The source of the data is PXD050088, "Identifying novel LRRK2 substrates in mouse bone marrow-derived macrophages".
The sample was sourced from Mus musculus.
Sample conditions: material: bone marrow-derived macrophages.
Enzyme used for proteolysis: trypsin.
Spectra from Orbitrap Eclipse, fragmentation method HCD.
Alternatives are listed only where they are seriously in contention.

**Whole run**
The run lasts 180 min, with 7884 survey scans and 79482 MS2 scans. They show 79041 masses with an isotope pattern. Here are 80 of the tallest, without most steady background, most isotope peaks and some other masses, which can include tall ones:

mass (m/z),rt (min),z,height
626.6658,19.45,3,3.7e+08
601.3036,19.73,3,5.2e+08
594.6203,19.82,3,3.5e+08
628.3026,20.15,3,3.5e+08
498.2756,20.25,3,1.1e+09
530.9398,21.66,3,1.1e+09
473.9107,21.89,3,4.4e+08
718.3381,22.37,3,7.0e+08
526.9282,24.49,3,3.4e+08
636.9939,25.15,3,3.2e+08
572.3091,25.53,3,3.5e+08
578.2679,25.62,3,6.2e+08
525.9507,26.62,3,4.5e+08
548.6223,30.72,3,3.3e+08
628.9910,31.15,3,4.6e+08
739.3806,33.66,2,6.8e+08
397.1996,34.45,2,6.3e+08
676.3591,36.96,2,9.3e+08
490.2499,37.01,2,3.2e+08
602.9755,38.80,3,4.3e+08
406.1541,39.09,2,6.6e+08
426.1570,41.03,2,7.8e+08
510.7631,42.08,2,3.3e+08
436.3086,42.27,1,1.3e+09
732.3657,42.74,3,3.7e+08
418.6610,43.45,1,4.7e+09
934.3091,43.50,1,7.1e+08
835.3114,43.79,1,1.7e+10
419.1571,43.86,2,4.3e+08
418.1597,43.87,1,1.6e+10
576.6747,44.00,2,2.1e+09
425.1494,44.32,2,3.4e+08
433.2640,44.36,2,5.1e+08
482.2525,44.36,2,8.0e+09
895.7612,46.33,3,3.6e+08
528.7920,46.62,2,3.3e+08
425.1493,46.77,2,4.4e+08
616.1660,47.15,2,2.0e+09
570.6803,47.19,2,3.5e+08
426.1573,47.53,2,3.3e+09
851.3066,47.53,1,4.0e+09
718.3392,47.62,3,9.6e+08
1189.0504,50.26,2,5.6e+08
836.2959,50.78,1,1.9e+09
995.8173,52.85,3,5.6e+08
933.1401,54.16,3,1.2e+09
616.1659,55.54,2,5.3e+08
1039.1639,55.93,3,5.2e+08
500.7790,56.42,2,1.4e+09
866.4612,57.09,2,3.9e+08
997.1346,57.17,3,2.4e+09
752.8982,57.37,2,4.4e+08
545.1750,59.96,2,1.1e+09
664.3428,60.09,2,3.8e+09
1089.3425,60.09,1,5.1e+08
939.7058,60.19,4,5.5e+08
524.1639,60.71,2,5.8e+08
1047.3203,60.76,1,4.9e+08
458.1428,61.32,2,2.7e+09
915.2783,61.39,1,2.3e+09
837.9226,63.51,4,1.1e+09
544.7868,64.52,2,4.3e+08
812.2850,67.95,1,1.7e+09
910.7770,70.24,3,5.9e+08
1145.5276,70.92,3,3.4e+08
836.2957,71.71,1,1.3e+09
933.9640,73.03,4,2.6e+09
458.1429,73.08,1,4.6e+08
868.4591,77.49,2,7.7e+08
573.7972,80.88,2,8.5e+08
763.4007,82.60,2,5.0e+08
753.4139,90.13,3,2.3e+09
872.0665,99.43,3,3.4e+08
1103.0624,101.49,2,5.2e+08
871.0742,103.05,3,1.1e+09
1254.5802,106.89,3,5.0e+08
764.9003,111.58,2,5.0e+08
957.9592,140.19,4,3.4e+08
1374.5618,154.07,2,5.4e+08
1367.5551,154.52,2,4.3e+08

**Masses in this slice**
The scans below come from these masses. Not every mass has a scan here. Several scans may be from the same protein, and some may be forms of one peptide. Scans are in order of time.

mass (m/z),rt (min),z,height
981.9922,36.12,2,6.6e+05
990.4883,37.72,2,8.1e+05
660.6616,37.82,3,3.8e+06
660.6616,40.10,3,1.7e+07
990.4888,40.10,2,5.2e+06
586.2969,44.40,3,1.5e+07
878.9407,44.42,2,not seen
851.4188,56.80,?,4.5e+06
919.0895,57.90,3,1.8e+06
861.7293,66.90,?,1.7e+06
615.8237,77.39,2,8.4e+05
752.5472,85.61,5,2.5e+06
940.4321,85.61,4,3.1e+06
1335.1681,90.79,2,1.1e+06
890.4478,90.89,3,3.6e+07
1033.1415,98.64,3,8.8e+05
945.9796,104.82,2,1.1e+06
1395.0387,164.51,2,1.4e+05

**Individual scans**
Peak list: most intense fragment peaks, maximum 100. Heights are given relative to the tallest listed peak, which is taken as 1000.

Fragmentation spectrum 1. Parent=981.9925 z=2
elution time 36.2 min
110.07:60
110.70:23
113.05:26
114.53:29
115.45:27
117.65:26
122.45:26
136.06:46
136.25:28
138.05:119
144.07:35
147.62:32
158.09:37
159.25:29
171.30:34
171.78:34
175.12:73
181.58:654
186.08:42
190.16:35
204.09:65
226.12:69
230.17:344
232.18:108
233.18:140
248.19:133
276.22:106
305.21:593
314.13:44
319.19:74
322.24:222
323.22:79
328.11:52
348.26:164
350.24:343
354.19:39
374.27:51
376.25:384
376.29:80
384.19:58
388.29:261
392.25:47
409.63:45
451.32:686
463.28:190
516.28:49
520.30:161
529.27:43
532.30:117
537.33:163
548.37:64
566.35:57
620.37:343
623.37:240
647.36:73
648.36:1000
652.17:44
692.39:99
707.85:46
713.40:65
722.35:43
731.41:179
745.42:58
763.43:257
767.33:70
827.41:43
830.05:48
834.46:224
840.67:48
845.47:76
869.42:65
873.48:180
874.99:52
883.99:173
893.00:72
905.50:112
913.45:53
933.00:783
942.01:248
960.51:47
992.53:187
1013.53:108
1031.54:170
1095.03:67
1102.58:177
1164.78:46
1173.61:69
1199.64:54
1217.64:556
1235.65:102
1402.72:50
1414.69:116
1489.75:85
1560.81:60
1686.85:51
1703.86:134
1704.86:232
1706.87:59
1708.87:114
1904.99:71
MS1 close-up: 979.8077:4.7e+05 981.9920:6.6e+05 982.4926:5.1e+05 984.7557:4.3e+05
Fragment annotation:
mz,ion
226.12,int QP
305.21,intact tag
348.26,a1
376.25,b1
384.19,int PQSA
451.32,y1
463.28,b2
520.30,b3
566.35,y2
620.37,a4
623.37,y3
648.36,b4
692.39,y4-H3PO4
722.35,y11(2+)
745.42,b5
763.43,y5-H3PO4
834.46,y6-H3PO4
873.48,b6
905.50,y7-H3PO4
933.00,prec-H3PO4(2+)
960.51,b7
992.53,y8-H3PO4
1013.53,b8-H2O
1031.54,b8
1102.58,b9
1173.61,b10
1217.64,y10-H3PO4
1402.72,y12-H3PO4
1414.69,b13-H3PO4
1489.75,y13-H3PO4
Candidate peptides: {"[+304.2071]-ASGQPQSAAAS[+79.9663]GDK[+304.2071]": 0.99}

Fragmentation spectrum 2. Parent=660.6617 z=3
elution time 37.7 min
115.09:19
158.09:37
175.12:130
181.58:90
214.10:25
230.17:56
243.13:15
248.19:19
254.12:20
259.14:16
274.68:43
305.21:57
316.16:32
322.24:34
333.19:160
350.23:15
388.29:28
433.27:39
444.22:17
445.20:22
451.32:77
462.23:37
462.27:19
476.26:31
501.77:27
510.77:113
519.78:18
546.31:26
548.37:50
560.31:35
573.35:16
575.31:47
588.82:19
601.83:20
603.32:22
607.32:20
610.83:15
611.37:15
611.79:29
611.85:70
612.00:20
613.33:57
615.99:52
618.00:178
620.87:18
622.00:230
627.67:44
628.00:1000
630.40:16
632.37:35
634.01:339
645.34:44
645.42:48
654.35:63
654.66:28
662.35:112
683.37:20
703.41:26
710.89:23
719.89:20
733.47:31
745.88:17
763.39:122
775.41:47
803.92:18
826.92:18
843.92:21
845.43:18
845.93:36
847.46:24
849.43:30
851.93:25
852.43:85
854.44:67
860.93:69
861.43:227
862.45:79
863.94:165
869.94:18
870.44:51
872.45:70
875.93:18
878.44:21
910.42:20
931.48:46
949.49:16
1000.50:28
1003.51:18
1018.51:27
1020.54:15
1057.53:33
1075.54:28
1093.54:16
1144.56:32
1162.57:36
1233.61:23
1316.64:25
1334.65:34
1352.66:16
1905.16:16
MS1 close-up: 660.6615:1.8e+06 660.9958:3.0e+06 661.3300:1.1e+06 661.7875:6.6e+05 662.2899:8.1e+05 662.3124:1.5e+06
Fragment annotation:
mz,ion
158.09,y1-NH3
175.12,y1
243.13,int LE
259.14,y2-NH3
274.68,b2(2+)
305.21,intact tag
316.16,y3-NH3
333.19,y3
444.22,y4-H2O
445.20,y4-NH3
462.23,y4
476.26,b7(2+)
510.77,b8-H3PO4(2+)
560.31,b9-H3PO4(2+)
575.31,y5
610.83,b10-H3PO4(2+)
628.00,prec-H3PO4(3+)
632.37,b3-NH3
654.35,b11-H3PO4(2+)
654.66,prec-H2O(3+)
662.35,y6
703.41,b4-NH3
710.89,b12-H3PO4(2+)
745.88,y15-H3PO4(2+)
763.39,y7
775.41,b13-H3PO4(2+)
803.92,b14-H3PO4(2+)
845.43,y8-NH3
847.46,b6-NH3
854.44,b15-H3PO4(2+)
862.45,y8
931.48,y9-H3PO4
1018.51,y10-H3PO4
1020.54,b8-H3PO4
1075.54,y11-H3PO4
1162.57,y12-H3PO4
1233.61,y13-H3PO4
1334.65,y14-H3PO4
Candidate peptides: {"[+304.2071]-SRTASGSS[+79.9663]VTSLEGTR": 0.85, "[+304.2071]-SRTASGS[+79.9663]SVTSLEGTR": 0.10}
The peaks do not settle the modification site.

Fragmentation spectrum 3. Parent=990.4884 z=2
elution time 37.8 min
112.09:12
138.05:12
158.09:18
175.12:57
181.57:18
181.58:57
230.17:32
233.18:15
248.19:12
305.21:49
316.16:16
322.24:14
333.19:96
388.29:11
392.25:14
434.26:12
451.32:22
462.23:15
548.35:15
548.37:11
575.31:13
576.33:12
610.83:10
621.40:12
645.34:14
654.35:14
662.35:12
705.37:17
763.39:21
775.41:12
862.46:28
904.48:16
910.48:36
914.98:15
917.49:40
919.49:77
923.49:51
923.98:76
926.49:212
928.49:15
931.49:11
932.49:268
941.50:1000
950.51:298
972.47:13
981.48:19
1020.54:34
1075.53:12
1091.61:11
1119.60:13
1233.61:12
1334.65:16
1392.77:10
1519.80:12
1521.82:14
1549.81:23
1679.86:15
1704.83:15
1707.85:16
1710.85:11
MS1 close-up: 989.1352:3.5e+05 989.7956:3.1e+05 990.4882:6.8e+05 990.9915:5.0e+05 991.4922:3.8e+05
The same neutral mass as scan 2, in a different charge state and at about the same time. The peaks in common include that scan's y1, y3, y4, y5, y6, y7 and y8.
Fragment annotation:
mz,ion
112.09,immonium R-NH3
158.09,y1-NH3
175.12,y1
305.21,intact tag
316.16,y3-NH3
333.19,y3
392.25,b1
462.23,y4
548.35,b2
575.31,y5
610.83,b10-H3PO4(2+)
621.40,a3
654.35,b11-H3PO4(2+)
662.35,y6
763.39,y7
775.41,b13-H3PO4(2+)
862.46,y8
931.49,y9-H3PO4
941.50,prec-H3PO4(2+)
981.48,prec-H2O(2+)
1020.54,b8-H3PO4
1075.53,y11-H3PO4
1119.60,b9-H3PO4
1233.61,y13-H3PO4
1334.65,y14-H3PO4
1549.81,b13-H3PO4
Candidate peptides: {"[+304.2071]-SRTASGSS[+79.9663]VTSLEGTR": 0.80, "[+304.2071]-SRTASGS[+79.9663]SVTSLEGTR": 0.15}
The peaks do not settle the modification site.

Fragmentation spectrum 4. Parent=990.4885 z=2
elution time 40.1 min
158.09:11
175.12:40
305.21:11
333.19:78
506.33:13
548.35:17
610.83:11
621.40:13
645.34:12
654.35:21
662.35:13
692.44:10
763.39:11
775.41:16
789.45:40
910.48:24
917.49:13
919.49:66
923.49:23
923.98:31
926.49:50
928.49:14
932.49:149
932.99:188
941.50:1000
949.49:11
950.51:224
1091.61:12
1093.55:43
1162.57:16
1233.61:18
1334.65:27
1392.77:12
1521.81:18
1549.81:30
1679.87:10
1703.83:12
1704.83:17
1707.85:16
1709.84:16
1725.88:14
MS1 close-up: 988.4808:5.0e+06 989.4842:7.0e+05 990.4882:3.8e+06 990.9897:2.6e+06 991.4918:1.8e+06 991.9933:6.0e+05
The same neutral mass as scan 2, at another charge, but 2 min later. A modification may sit on another residue here, which would move the fragments between the two sites. Recurring here: scan 2's y1, y3, y6 and y7.
Fragment annotation:
mz,ion
158.09,y1-NH3
175.12,y1
305.21,intact tag
333.19,y3
548.35,b2
610.83,b10-H3PO4(2+)
621.40,a3
654.35,b11-H3PO4(2+)
662.35,y6
763.39,y7
775.41,b13-H3PO4(2+)
789.45,b5-H3PO4
941.50,prec-H3PO4(2+)
949.49,y9
1093.55,y11
1162.57,y12-H3PO4
1233.61,y13-H3PO4
1334.65,y14-H3PO4
1549.81,b13-H3PO4
Candidate peptides: {"[+304.2071]-SRTAS[+79.9663]GSSVTSLEGTR": 0.95}

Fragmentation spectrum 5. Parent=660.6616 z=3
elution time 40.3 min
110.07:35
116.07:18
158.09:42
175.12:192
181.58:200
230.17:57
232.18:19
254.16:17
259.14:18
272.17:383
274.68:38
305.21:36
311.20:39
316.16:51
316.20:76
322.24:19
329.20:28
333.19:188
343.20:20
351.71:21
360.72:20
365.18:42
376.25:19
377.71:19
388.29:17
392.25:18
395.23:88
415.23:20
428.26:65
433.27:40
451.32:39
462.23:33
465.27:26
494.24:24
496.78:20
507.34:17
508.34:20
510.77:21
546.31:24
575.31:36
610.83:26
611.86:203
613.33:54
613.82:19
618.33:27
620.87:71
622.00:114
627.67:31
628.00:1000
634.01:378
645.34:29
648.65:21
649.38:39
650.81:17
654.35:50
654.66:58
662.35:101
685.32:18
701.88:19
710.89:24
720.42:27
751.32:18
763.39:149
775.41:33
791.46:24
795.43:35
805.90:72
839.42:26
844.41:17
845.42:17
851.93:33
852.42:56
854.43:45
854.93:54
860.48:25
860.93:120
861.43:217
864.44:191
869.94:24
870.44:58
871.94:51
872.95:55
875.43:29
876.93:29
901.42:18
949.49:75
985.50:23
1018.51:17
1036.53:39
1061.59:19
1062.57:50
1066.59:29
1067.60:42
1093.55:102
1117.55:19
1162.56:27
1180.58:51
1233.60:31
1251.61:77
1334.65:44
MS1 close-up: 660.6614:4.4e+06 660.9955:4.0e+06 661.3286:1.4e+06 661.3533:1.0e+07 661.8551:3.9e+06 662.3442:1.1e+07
The same precursor as scan 2, but 3 min later. A modification may sit on another residue here, which would move the fragments between the two sites. Recurring here: that scan's b2(2+), y1, y3, y4, y5, y6 and y7.
Fragment annotation:
mz,ion
158.09,y1-NH3
175.12,y1
259.14,y2-NH3
274.68,b2(2+)
305.21,intact tag
316.16,y3-NH3
316.20,b3-H3PO4(2+)
333.19,y3
351.71,b4-H3PO4(2+)
365.18,b3(2+)
392.25,b1
395.23,b5-H3PO4(2+)
462.23,y4
510.77,b8-H3PO4(2+)
575.31,y5
610.83,b10-H3PO4(2+)
628.00,prec-H3PO4(3+)
650.81,b10-H2O(2+)
654.35,b11-H3PO4(2+)
654.66,prec-H2O(3+)
662.35,y6
710.89,b12-H3PO4(2+)
763.39,y7
775.41,b13-H3PO4(2+)
949.49,y9
1018.51,y10-H2O
1036.53,y10
1093.55,y11
1162.56,y12-H2O
1180.58,y12
1233.60,y13-H2O
1251.61,y13
1334.65,y14-H3PO4
Candidate peptides: {"[+304.2071]-SRT[+79.9663]ASGSSVTSLEGTR": 0.85, "[+304.2071]-SRTAS[+79.9663]GSSVTSLEGTR": 0.05}
The peaks do not settle the modification site.

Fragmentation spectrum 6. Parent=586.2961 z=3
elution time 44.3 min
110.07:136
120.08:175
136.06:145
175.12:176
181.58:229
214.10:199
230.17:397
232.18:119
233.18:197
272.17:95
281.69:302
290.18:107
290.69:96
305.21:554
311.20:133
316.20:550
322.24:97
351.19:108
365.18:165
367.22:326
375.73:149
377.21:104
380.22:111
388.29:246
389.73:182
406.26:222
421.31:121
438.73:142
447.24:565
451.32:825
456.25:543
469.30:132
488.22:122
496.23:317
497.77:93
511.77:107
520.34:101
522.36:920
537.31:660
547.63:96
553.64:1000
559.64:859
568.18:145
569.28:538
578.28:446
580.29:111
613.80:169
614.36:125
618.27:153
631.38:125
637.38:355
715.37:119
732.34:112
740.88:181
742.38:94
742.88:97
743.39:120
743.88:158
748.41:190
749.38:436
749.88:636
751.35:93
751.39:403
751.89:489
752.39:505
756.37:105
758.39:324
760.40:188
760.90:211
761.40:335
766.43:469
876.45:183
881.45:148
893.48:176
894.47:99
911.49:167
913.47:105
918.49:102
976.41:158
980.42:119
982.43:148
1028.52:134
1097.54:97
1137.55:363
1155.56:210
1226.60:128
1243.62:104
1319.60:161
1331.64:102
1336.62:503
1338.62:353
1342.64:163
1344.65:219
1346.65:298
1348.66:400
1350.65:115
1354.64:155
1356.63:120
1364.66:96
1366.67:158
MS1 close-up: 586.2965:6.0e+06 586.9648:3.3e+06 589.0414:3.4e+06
Fragment annotation:
mz,ion
120.08,immonium F
281.69,b2(2+)
305.21,intact tag
316.20,b3-H3PO4(2+)
365.18,b3(2+)
389.73,b4-H3PO4(2+)
406.26,b1
447.24,b5-H3PO4(2+)
451.32,y1
496.23,b5(2+)
511.77,b6-H3PO4(2+)
522.36,y2
553.64,prec-H3PO4(3+)
569.28,b7-H3PO4(2+)
580.29,prec-H2O(3+)
618.27,b7(2+)
631.38,b3-H3PO4
637.38,y3
748.41,y4-H2O
766.43,y4
881.45,y5
893.48,b5-H3PO4
1028.52,y6
1097.54,y7-H3PO4
1137.55,b7-H3PO4
Candidate peptides: {"[+304.2071]-TRS[+79.9663]FDEDAK[+304.2071]": 0.99}

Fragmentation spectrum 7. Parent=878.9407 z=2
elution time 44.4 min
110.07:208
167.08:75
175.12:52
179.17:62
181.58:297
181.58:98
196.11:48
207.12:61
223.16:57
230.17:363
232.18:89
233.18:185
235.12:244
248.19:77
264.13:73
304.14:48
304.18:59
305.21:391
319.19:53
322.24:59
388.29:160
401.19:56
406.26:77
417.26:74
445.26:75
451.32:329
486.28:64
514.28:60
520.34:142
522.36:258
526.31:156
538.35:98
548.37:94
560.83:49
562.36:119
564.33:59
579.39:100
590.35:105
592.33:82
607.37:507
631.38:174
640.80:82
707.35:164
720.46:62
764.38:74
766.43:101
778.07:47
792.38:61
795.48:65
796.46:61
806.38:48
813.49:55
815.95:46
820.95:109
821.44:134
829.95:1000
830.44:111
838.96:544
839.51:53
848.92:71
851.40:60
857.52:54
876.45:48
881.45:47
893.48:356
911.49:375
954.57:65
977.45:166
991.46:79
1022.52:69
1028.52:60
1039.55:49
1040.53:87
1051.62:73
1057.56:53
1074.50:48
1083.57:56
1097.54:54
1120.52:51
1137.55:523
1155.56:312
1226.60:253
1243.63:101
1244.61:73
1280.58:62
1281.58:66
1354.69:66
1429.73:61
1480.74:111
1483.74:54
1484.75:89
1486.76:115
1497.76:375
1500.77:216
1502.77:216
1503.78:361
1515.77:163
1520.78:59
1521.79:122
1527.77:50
The same neutral mass as scan 6, in a different charge state and at about the same time. The peaks in common include scan 6's b1, y1, y2, y4, y5 and y6.
Fragment annotation:
mz,ion
305.21,intact tag
406.26,b1
451.32,y1
522.36,y2
562.36,b2
631.38,b3-H3PO4
766.43,y4
829.95,prec-H3PO4(2+)
881.45,y5
893.48,b5-H3PO4
991.46,b5
1022.52,b6-H3PO4
1028.52,y6
1097.54,y7-H3PO4
1137.55,b7-H3PO4
Candidate peptides: {"[+304.2071]-TRS[+79.9663]FDEDAK[+304.2071]": 0.99}

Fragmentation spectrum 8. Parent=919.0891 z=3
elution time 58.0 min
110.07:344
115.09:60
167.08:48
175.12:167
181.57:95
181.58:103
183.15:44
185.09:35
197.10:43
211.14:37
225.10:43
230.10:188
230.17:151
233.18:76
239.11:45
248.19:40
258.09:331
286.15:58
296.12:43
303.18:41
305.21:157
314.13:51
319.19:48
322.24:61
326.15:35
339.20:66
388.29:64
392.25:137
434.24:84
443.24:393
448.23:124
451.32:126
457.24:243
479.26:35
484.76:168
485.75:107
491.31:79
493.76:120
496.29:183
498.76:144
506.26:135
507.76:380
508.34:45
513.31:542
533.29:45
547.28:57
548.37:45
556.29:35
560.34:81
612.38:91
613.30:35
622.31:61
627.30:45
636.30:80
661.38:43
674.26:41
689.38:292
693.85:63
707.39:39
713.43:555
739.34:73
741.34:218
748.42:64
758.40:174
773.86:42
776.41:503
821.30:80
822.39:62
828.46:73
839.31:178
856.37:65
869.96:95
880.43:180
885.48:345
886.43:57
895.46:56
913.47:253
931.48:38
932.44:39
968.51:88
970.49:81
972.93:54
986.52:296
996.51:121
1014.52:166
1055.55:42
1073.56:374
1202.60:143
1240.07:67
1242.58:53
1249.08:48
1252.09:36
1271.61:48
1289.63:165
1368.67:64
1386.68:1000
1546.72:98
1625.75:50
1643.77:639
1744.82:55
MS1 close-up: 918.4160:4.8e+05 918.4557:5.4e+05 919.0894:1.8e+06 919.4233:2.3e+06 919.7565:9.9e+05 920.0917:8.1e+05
Fragment annotation:
mz,ion
110.07,immonium H
167.08,int PS-H2O
175.12,y1
183.15,int PL-CO
185.09,int PS
211.14,int PL
230.10,int PC[+57.0215]-CO
239.11,int HT
258.09,int PC[+57.0215]
286.15,y2-NH3
296.12,int PSE-H2O
303.18,y2
305.21,intact tag
314.13,int PSE
339.20,int PLQ
392.25,b1
434.24,y8-H2O(2+)
443.24,y8(2+)
457.24,b6-H3PO4(2+)
484.76,y9-H2O(2+)
491.31,b2
493.76,y9(2+)
496.29,y4-NH3
507.76,b7-H3PO4(2+)
513.31,y4
556.29,b8-H3PO4(2+)
560.34,b3-H2O
612.38,y5
636.30,b9-H3PO4(2+)
689.38,b4-H2O
693.85,y13(2+)
707.39,b4
713.43,y6
773.86,y14(2+)
776.41,b5-H3PO4
822.39,y15(2+)
828.46,y7
856.37,b5-H2O
885.48,y8
886.43,prec-H3PO4(3+)
913.47,b6-H3PO4
932.44,y17-H2O(2+)
968.51,y9-H2O
972.93,b16-H3PO4(2+)
986.52,y9
1014.52,b7-H3PO4
1055.55,y10-H2O
1073.56,y10
1202.60,y11
1289.63,y12
1386.68,y13
1546.72,y14
1625.75,y15-H2O
1643.77,y15
1744.82,y16
Candidate peptides: {"[+304.2071]-SVSES[+79.9663]HTPC[+57.0215]PSESTGDTVPLQR": 0.65, "[+304.2071]-SVS[+79.9663]ESHTPC[+57.0215]PSESTGDTVPLQR": 0.30}
The peaks do not settle the modification site.

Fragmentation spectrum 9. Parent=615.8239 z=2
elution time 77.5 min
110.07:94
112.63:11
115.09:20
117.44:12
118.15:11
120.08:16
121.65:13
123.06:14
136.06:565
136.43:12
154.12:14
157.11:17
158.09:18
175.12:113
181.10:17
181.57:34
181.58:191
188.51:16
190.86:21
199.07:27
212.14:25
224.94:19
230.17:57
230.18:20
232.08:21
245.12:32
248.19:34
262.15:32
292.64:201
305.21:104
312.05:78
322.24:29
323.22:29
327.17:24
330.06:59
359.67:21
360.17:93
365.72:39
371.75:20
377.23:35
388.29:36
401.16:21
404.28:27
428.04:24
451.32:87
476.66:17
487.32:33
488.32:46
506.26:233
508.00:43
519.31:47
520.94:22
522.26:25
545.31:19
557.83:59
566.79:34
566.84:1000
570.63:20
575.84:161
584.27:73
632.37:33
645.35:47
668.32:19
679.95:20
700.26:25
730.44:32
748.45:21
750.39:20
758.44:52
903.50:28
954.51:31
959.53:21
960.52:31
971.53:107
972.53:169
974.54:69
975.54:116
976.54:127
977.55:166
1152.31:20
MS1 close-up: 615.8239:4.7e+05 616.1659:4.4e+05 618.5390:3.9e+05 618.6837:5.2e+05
Fragment annotation:
mz,ion
157.11,y1-H2O
158.09,y1-NH3
175.12,y1
245.12,y2-NH3
262.15,y2
305.21,intact tag
404.28,b1
488.32,y4
519.31,b2
566.84,prec-H3PO4(2+)
645.35,b4-H3PO4
758.44,b5-H3PO4
Candidate peptides: {"[+304.2071]-VDGS[+79.9663]ILSR": 0.99}

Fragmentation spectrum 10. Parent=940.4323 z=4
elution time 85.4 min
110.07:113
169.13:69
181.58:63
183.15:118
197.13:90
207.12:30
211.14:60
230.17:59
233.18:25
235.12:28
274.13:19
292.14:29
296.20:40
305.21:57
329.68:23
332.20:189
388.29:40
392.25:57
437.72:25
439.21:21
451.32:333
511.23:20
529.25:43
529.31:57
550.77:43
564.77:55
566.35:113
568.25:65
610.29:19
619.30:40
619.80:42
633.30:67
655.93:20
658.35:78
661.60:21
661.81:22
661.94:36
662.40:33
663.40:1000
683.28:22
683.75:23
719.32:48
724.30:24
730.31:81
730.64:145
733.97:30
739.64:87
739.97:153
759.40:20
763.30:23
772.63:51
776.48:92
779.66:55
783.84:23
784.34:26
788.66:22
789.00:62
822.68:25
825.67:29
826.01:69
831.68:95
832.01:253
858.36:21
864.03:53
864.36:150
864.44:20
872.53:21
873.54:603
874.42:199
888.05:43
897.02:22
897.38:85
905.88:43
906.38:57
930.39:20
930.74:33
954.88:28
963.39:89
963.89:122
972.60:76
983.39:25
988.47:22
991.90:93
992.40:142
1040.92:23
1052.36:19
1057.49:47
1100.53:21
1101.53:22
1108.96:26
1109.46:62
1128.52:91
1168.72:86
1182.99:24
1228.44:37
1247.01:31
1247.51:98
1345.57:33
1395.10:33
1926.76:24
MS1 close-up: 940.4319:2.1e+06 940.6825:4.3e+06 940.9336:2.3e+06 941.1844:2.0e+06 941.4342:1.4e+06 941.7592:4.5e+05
Fragment annotation:
mz,ion
110.07,immonium H
169.13,int PV-CO
183.15,int PL-CO
197.13,int PV
207.12,int PH-CO
211.14,int PL
235.12,int PH
292.14,int GPH
296.20,int PVV
305.21,intact tag
329.68,b3(2+)
332.20,y3(2+)
392.25,b1
437.72,b5(2+)
439.21,int GPHF
451.32,y1
511.23,int PHFE
529.25,b8-H3PO4(2+)
529.31,b2
564.77,b9-H3PO4(2+)
566.35,y2
633.30,b10-H3PO4(2+)
658.35,b3
661.81,b11-H3PO4(2+)
663.40,y3
719.32,b12-H3PO4(2+)
759.40,b4
776.48,y4
783.84,b13-H3PO4(2+)
784.34,b13-H3PO4(2+)+i
873.54,y5
874.42,b5
905.88,b15-H3PO4(2+)
906.38,b15-H3PO4(2+)+i
963.39,b16-H3PO4(2+)
963.89,b16-H3PO4(2+)+i
972.60,y6
988.47,b7
991.90,b17-H3PO4(2+)
992.40,b17-H3PO4(2+)+i
1057.49,b8-H3PO4
1108.96,b19-H3PO4(2+)
1109.46,b19-H3PO4(2+)+i
1128.52,b9-H3PO4
1168.72,y8
1247.01,b21-H3PO4(2+)
Candidate peptides: {"[+304.2071]-SHETDGGS[+79.9663]AHGDEEDDGPHFEPVVPLPDK[+304.2071]": 0.99}

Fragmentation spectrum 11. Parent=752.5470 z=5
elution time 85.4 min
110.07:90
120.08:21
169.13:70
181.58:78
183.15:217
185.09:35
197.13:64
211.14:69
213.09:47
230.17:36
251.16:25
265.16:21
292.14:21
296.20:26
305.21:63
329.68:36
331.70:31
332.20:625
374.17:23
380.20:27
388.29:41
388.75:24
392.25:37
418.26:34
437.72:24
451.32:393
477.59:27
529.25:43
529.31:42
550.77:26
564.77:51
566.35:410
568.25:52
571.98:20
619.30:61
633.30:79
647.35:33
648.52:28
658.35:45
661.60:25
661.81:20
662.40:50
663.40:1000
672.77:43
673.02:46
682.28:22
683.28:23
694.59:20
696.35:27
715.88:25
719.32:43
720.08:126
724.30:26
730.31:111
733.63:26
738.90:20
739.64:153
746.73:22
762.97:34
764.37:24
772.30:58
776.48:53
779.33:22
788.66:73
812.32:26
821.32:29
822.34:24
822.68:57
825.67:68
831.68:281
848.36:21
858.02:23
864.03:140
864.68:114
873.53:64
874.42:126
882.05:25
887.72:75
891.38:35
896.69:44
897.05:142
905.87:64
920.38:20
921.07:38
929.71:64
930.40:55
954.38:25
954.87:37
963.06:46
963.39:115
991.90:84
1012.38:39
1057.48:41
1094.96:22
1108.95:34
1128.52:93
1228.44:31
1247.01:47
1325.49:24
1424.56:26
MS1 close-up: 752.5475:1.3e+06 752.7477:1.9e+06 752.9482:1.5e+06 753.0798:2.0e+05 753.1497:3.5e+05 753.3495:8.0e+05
The same neutral mass as scan 10, at another charge and at about the same time. Recurring here: that scan's b5, b5(2+), y1, y2, y3, y3(2+), y4 and y5.
Fragment annotation:
mz,ion
110.07,immonium H
120.08,immonium F
169.13,int PV-CO
183.15,int PL-CO
185.09,int PD-CO
197.13,int PV
211.14,int PL
213.09,int PD
265.16,b2(2+)
292.14,int GPH
296.20,int PVV
305.21,intact tag
329.68,b3(2+)
332.20,y3(2+)
374.17,int FEP
380.20,b4(2+)
388.75,y4(2+)
392.25,b1
437.72,b5(2+)
451.32,y1
529.25,b8-H3PO4(2+)
529.31,b2
564.77,b9-H3PO4(2+)
566.35,y2
633.30,b10-H3PO4(2+)
658.35,b3
661.81,b11-H3PO4(2+)
663.40,y3
682.28,b10(2+)
719.32,b12-H3PO4(2+)
772.30,b19(3+)
776.48,y4
821.32,b20(3+)
848.36,b14-H3PO4(2+)
873.53,y5
874.42,b5
896.69,b22(3+)
905.87,b15-H3PO4(2+)
929.71,b23(3+)
963.39,b16-H3PO4(2+)
991.90,b17-H3PO4(2+)
1012.38,b16(2+)
1057.48,b8-H3PO4
1108.95,b19-H3PO4(2+)
1128.52,b9-H3PO4
1247.01,b21-H3PO4(2+)
Candidate peptides: {"[+304.2071]-SHETDGGS[+79.9663]AHGDEEDDGPHFEPVVPLPDK[+304.2071]": 0.99}

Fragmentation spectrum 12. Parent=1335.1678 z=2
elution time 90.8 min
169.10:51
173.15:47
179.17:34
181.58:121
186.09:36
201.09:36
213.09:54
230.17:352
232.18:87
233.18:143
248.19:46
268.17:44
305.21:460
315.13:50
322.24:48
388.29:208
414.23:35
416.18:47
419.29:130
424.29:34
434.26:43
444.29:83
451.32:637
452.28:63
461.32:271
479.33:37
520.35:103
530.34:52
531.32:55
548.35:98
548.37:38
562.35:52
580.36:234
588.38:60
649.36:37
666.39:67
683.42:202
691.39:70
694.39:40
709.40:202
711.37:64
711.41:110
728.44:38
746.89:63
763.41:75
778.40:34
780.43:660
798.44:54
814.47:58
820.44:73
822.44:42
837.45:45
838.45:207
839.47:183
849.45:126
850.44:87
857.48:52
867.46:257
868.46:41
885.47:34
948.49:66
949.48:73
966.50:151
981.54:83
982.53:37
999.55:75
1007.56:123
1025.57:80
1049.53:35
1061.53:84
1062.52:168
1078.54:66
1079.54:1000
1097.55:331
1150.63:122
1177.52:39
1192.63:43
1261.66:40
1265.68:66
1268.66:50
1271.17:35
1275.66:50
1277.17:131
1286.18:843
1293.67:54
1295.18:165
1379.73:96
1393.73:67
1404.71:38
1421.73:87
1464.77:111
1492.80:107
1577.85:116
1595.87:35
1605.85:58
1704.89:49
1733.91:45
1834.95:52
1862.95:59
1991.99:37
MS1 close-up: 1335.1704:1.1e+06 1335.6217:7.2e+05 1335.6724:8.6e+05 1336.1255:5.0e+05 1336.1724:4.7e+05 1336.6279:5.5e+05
Fragment annotation:
mz,ion
213.09,int PD
305.21,intact tag
414.23,int ITQA
451.32,y1
461.32,b1
520.35,a2
530.34,b2-H2O
531.32,b2-NH3
548.35,b2
562.35,y2-H2O
580.36,y2
683.42,a3
691.39,y3-H2O
694.39,b3-NH3
709.40,y3
711.37,b10-H3PO4(2+)
711.41,b3
746.89,b11-H3PO4(2+)
780.43,b4-H2O
798.44,b4
820.44,y4-H2O
838.45,y4
867.46,b5-H3PO4
948.49,y5-H2O
949.48,y5-NH3
966.50,y5
1079.54,b7-H3PO4
1150.63,y7
1177.52,b7
1192.63,b8-H3PO4
1261.66,y8-NH3
1286.18,prec-H3PO4(2+)
1293.67,b9-H3PO4
1379.73,y9
1421.73,b10-H3PO4
1605.85,b12-H3PO4
1704.89,y12
1733.91,b13-H3PO4
1862.95,b14-H3PO4
1991.99,b15-H3PO4
Candidate peptides: {"[+304.2071]-RSYSS[+79.9663]PDITQALQEEEK[+304.2071]": 0.95}

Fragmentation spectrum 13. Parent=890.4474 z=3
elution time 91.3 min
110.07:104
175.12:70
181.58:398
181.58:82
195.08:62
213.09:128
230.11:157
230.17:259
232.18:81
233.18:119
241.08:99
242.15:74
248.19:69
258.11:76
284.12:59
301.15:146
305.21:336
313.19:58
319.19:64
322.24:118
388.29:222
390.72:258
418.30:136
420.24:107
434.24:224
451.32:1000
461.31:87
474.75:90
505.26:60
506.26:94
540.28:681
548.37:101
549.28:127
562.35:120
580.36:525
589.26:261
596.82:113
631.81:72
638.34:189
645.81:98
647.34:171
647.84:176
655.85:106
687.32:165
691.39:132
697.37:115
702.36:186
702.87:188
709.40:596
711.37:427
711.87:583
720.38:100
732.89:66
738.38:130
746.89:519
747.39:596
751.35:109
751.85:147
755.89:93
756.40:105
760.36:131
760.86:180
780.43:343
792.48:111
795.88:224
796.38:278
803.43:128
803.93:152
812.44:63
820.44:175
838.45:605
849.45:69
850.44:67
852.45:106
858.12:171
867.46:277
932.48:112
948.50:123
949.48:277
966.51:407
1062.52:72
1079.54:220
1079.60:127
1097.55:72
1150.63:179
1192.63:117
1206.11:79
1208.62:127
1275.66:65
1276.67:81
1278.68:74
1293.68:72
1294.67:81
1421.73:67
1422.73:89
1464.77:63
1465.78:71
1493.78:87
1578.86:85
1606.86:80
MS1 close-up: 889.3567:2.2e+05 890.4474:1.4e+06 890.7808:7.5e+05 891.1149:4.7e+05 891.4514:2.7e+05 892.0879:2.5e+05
The same neutral mass as scan 12, at another charge and at about the same time. A modification may sit on another residue here, which would move the fragments between the two sites. Recurring here: that scan's b1, y1, y2, y3, y4, y5 and y7.
Fragment annotation:
mz,ion
213.09,int PD
230.11,int TQ
242.15,int LQ
258.11,int QE
301.15,int TQA
305.21,intact tag
313.19,int QAL
390.72,b4-H3PO4(2+)
434.24,b5-H3PO4(2+)
451.32,y1
461.31,b1
474.75,y5-H2O(2+)
540.28,b7-H3PO4(2+)
562.35,y2-H2O
580.36,y2
589.26,b7(2+)
596.82,b8-H3PO4(2+)
645.81,b8(2+)
647.34,b9-H3PO4(2+)
647.84,b9-H3PO4(2+)+i
687.32,b9-H2O(2+)
691.39,y3-H2O
709.40,y3
711.37,b10-H3PO4(2+)
711.87,b10-H3PO4(2+)+i
746.89,b11-H3PO4(2+)
747.39,b11-H3PO4(2+)+i
751.35,b10-H2O(2+)
751.85,b10-H2O(2+)+i
760.36,b10(2+)
760.86,b10(2+)+i
780.43,b4-H3PO4
795.88,b11(2+)
796.38,b11(2+)+i
803.43,b12-H3PO4(2+)
803.93,b12-H3PO4(2+)+i
820.44,y4-H2O
838.45,y4
867.46,b5-H3PO4
948.50,y5-H2O
949.48,y5-NH3
966.51,y5
1079.54,b7-H3PO4
1079.60,y6
1150.63,y7
1192.63,b8-H3PO4
1278.68,y8
1293.68,b9-H3PO4
1294.67,b9-H3PO4+i
1421.73,b10-H3PO4
1422.73,b10-H3PO4+i
Candidate peptides: {"[+304.2071]-RSYS[+79.9663]SPDITQALQEEEK[+304.2071]": 0.80, "[+304.2071]-RSYSS[+79.9663]PDITQALQEEEK[+304.2071]": 0.10, "[+304.2071]-RS[+79.9663]YSSPDITQALQEEEK[+304.2071]": 0.10}
The peaks do not settle the modification site.

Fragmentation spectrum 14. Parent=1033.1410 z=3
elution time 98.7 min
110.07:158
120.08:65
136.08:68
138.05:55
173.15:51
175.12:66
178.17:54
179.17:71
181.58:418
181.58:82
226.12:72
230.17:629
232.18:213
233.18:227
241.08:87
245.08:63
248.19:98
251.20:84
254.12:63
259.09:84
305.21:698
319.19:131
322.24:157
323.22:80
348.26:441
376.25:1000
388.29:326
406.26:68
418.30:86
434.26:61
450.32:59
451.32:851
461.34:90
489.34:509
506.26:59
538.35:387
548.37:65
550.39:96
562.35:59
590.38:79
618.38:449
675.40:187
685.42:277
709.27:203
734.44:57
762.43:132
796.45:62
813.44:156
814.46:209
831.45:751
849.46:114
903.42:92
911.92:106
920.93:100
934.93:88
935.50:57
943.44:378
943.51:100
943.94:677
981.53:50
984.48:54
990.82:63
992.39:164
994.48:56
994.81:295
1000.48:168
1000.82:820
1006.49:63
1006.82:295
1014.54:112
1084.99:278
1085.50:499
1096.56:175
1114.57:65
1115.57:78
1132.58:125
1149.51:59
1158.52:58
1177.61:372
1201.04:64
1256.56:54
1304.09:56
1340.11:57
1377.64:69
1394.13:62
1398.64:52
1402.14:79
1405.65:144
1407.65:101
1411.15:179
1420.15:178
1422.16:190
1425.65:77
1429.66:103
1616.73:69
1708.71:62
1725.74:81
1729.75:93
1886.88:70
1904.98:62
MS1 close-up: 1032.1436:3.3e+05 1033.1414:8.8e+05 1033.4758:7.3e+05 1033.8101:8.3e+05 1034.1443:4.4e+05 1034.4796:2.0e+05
Fragment annotation:
mz,ion
120.08,immonium F
136.08,immonium Y
241.08,int EE-H2O
259.09,int EE
305.21,intact tag
348.26,a1
376.25,b1
451.32,y1
461.34,a2
489.34,b2
538.35,y2
590.38,a3
618.38,b3
675.40,b4
685.42,y3
734.44,a5
762.43,b5
796.45,y4-H2O
814.46,y4
831.45,b6-H3PO4
911.92,b14-H3PO4(2+)
934.93,y12-NH3(2+)
943.44,y12(2+)
943.51,y5
943.94,y12(2+)+i
1000.48,prec-H3PO4(3+)
1014.54,y6
1084.99,y15(2+)
1085.50,y15(2+)+i
1114.57,b9-H3PO4
1115.57,b9-H3PO4+i
1177.61,y7
Candidate peptides: {"[+304.2071]-AIEGSS[+79.9663]PADNRYC[+57.0215]DYAEEFSK[+304.2071]": 0.98}

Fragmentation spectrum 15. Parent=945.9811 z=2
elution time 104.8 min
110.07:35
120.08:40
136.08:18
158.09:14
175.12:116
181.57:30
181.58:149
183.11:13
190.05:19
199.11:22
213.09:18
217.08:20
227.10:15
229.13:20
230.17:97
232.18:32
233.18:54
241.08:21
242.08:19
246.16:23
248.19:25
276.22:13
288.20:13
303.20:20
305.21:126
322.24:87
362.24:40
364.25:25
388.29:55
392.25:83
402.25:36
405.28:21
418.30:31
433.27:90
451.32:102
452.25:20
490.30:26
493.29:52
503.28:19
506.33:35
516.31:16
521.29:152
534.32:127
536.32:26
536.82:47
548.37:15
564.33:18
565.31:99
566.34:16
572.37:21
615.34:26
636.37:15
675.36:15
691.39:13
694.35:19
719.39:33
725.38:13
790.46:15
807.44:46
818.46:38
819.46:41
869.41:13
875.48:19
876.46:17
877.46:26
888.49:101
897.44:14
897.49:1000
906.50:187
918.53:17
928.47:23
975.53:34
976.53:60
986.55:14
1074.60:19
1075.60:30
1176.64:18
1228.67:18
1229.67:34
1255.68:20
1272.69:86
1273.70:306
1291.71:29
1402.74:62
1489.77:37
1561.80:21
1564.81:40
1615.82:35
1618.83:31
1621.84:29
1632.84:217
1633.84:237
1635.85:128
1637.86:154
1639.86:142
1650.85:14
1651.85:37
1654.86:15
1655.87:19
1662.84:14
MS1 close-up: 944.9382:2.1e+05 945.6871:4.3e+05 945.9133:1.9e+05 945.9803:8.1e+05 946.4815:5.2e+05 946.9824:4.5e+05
Fragment annotation:
mz,ion
136.08,immonium Y
158.09,y1-NH3
175.12,y1
229.13,y2-NH3
246.16,y2
305.21,intact tag
364.25,a1
392.25,b1
402.25,y4
493.29,a2
503.28,b2-H2O
521.29,b2
565.31,y5
691.39,a4
694.35,y6
719.39,b4
790.46,a5
807.44,y7
818.46,b5
876.46,y8-H3PO4
975.53,y9-H3PO4
986.55,b7-H3PO4
1074.60,y10-H3PO4
1228.67,b9-H3PO4
1272.69,y12-H3PO4
Candidate peptides: {"[+304.2071]-SEPTVVS[+79.9663]LEYGVAR": 0.99}

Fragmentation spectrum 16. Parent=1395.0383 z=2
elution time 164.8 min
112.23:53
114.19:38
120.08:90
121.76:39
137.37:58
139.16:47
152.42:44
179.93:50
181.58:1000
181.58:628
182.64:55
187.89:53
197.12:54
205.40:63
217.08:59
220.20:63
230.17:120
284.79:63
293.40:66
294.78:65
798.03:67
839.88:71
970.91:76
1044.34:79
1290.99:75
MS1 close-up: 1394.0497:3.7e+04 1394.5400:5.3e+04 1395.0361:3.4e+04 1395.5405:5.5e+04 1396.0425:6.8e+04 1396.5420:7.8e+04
Fragment annotation: nothing assigned
Candidate peptides: none found

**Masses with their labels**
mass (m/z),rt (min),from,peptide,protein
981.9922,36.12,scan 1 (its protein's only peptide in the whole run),[+304.2071]-ASGQPQSAAAS[+79.9663]GDK[+304.2071],Arfgap1 (rests on one peptide)
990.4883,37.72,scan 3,[+304.2071]-SRTASGSS[+79.9663]VTSLEGTR (site uncertain),Ndrg1
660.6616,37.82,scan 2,[+304.2071]-SRTASGSS[+79.9663]VTSLEGTR (site uncertain),Ndrg1
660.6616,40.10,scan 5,[+304.2071]-SRT[+79.9663]ASGSSVTSLEGTR (site uncertain),Ndrg1
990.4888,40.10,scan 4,[+304.2071]-SRTAS[+79.9663]GSSVTSLEGTR,Ndrg1
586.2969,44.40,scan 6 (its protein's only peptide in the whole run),[+304.2071]-TRS[+79.9663]FDEDAK[+304.2071],Ino80 (rests on one peptide)
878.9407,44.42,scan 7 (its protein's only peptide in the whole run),[+304.2071]-TRS[+79.9663]FDEDAK[+304.2071],Ino80 (rests on one peptide)
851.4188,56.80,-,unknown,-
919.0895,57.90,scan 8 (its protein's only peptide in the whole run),[+304.2071]-SVSES[+79.9663]HTPC[+57.0215]PSESTGDTVPLQR (site uncertain),Tbc1d22a (rests on one peptide)
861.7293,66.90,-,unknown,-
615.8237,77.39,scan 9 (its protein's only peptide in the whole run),[+304.2071]-VDGS[+79.9663]ILSR,Ccdc69 (rests on one peptide)
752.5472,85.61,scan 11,[+304.2071]-SHETDGGS[+79.9663]AHGDEEDDGPHFEPVVPLPDK[+304.2071],Ranbp2
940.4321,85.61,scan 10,[+304.2071]-SHETDGGS[+79.9663]AHGDEEDDGPHFEPVVPLPDK[+304.2071],Ranbp2
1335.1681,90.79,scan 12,[+304.2071]-RSYSS[+79.9663]PDITQALQEEEK[+304.2071],Usp8
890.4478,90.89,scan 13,[+304.2071]-RSYS[+79.9663]SPDITQALQEEEK[+304.2071] (site uncertain),Usp8
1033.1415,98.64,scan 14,[+304.2071]-AIEGSS[+79.9663]PADNRYC[+57.0215]DYAEEFSK[+304.2071],Mtmr6
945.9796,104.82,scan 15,[+304.2071]-SEPTVVS[+79.9663]LEYGVAR,Mtmr6
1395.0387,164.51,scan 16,unknown,-

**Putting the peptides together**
- Scans 14 and 15: 2 peptides of Phosphatidylinositol-3,5-bisphosphate 3-phosphatase MTMR6 (Mtmr6, Q8VE11). These scans cover residues 580-614 of its 617 residues.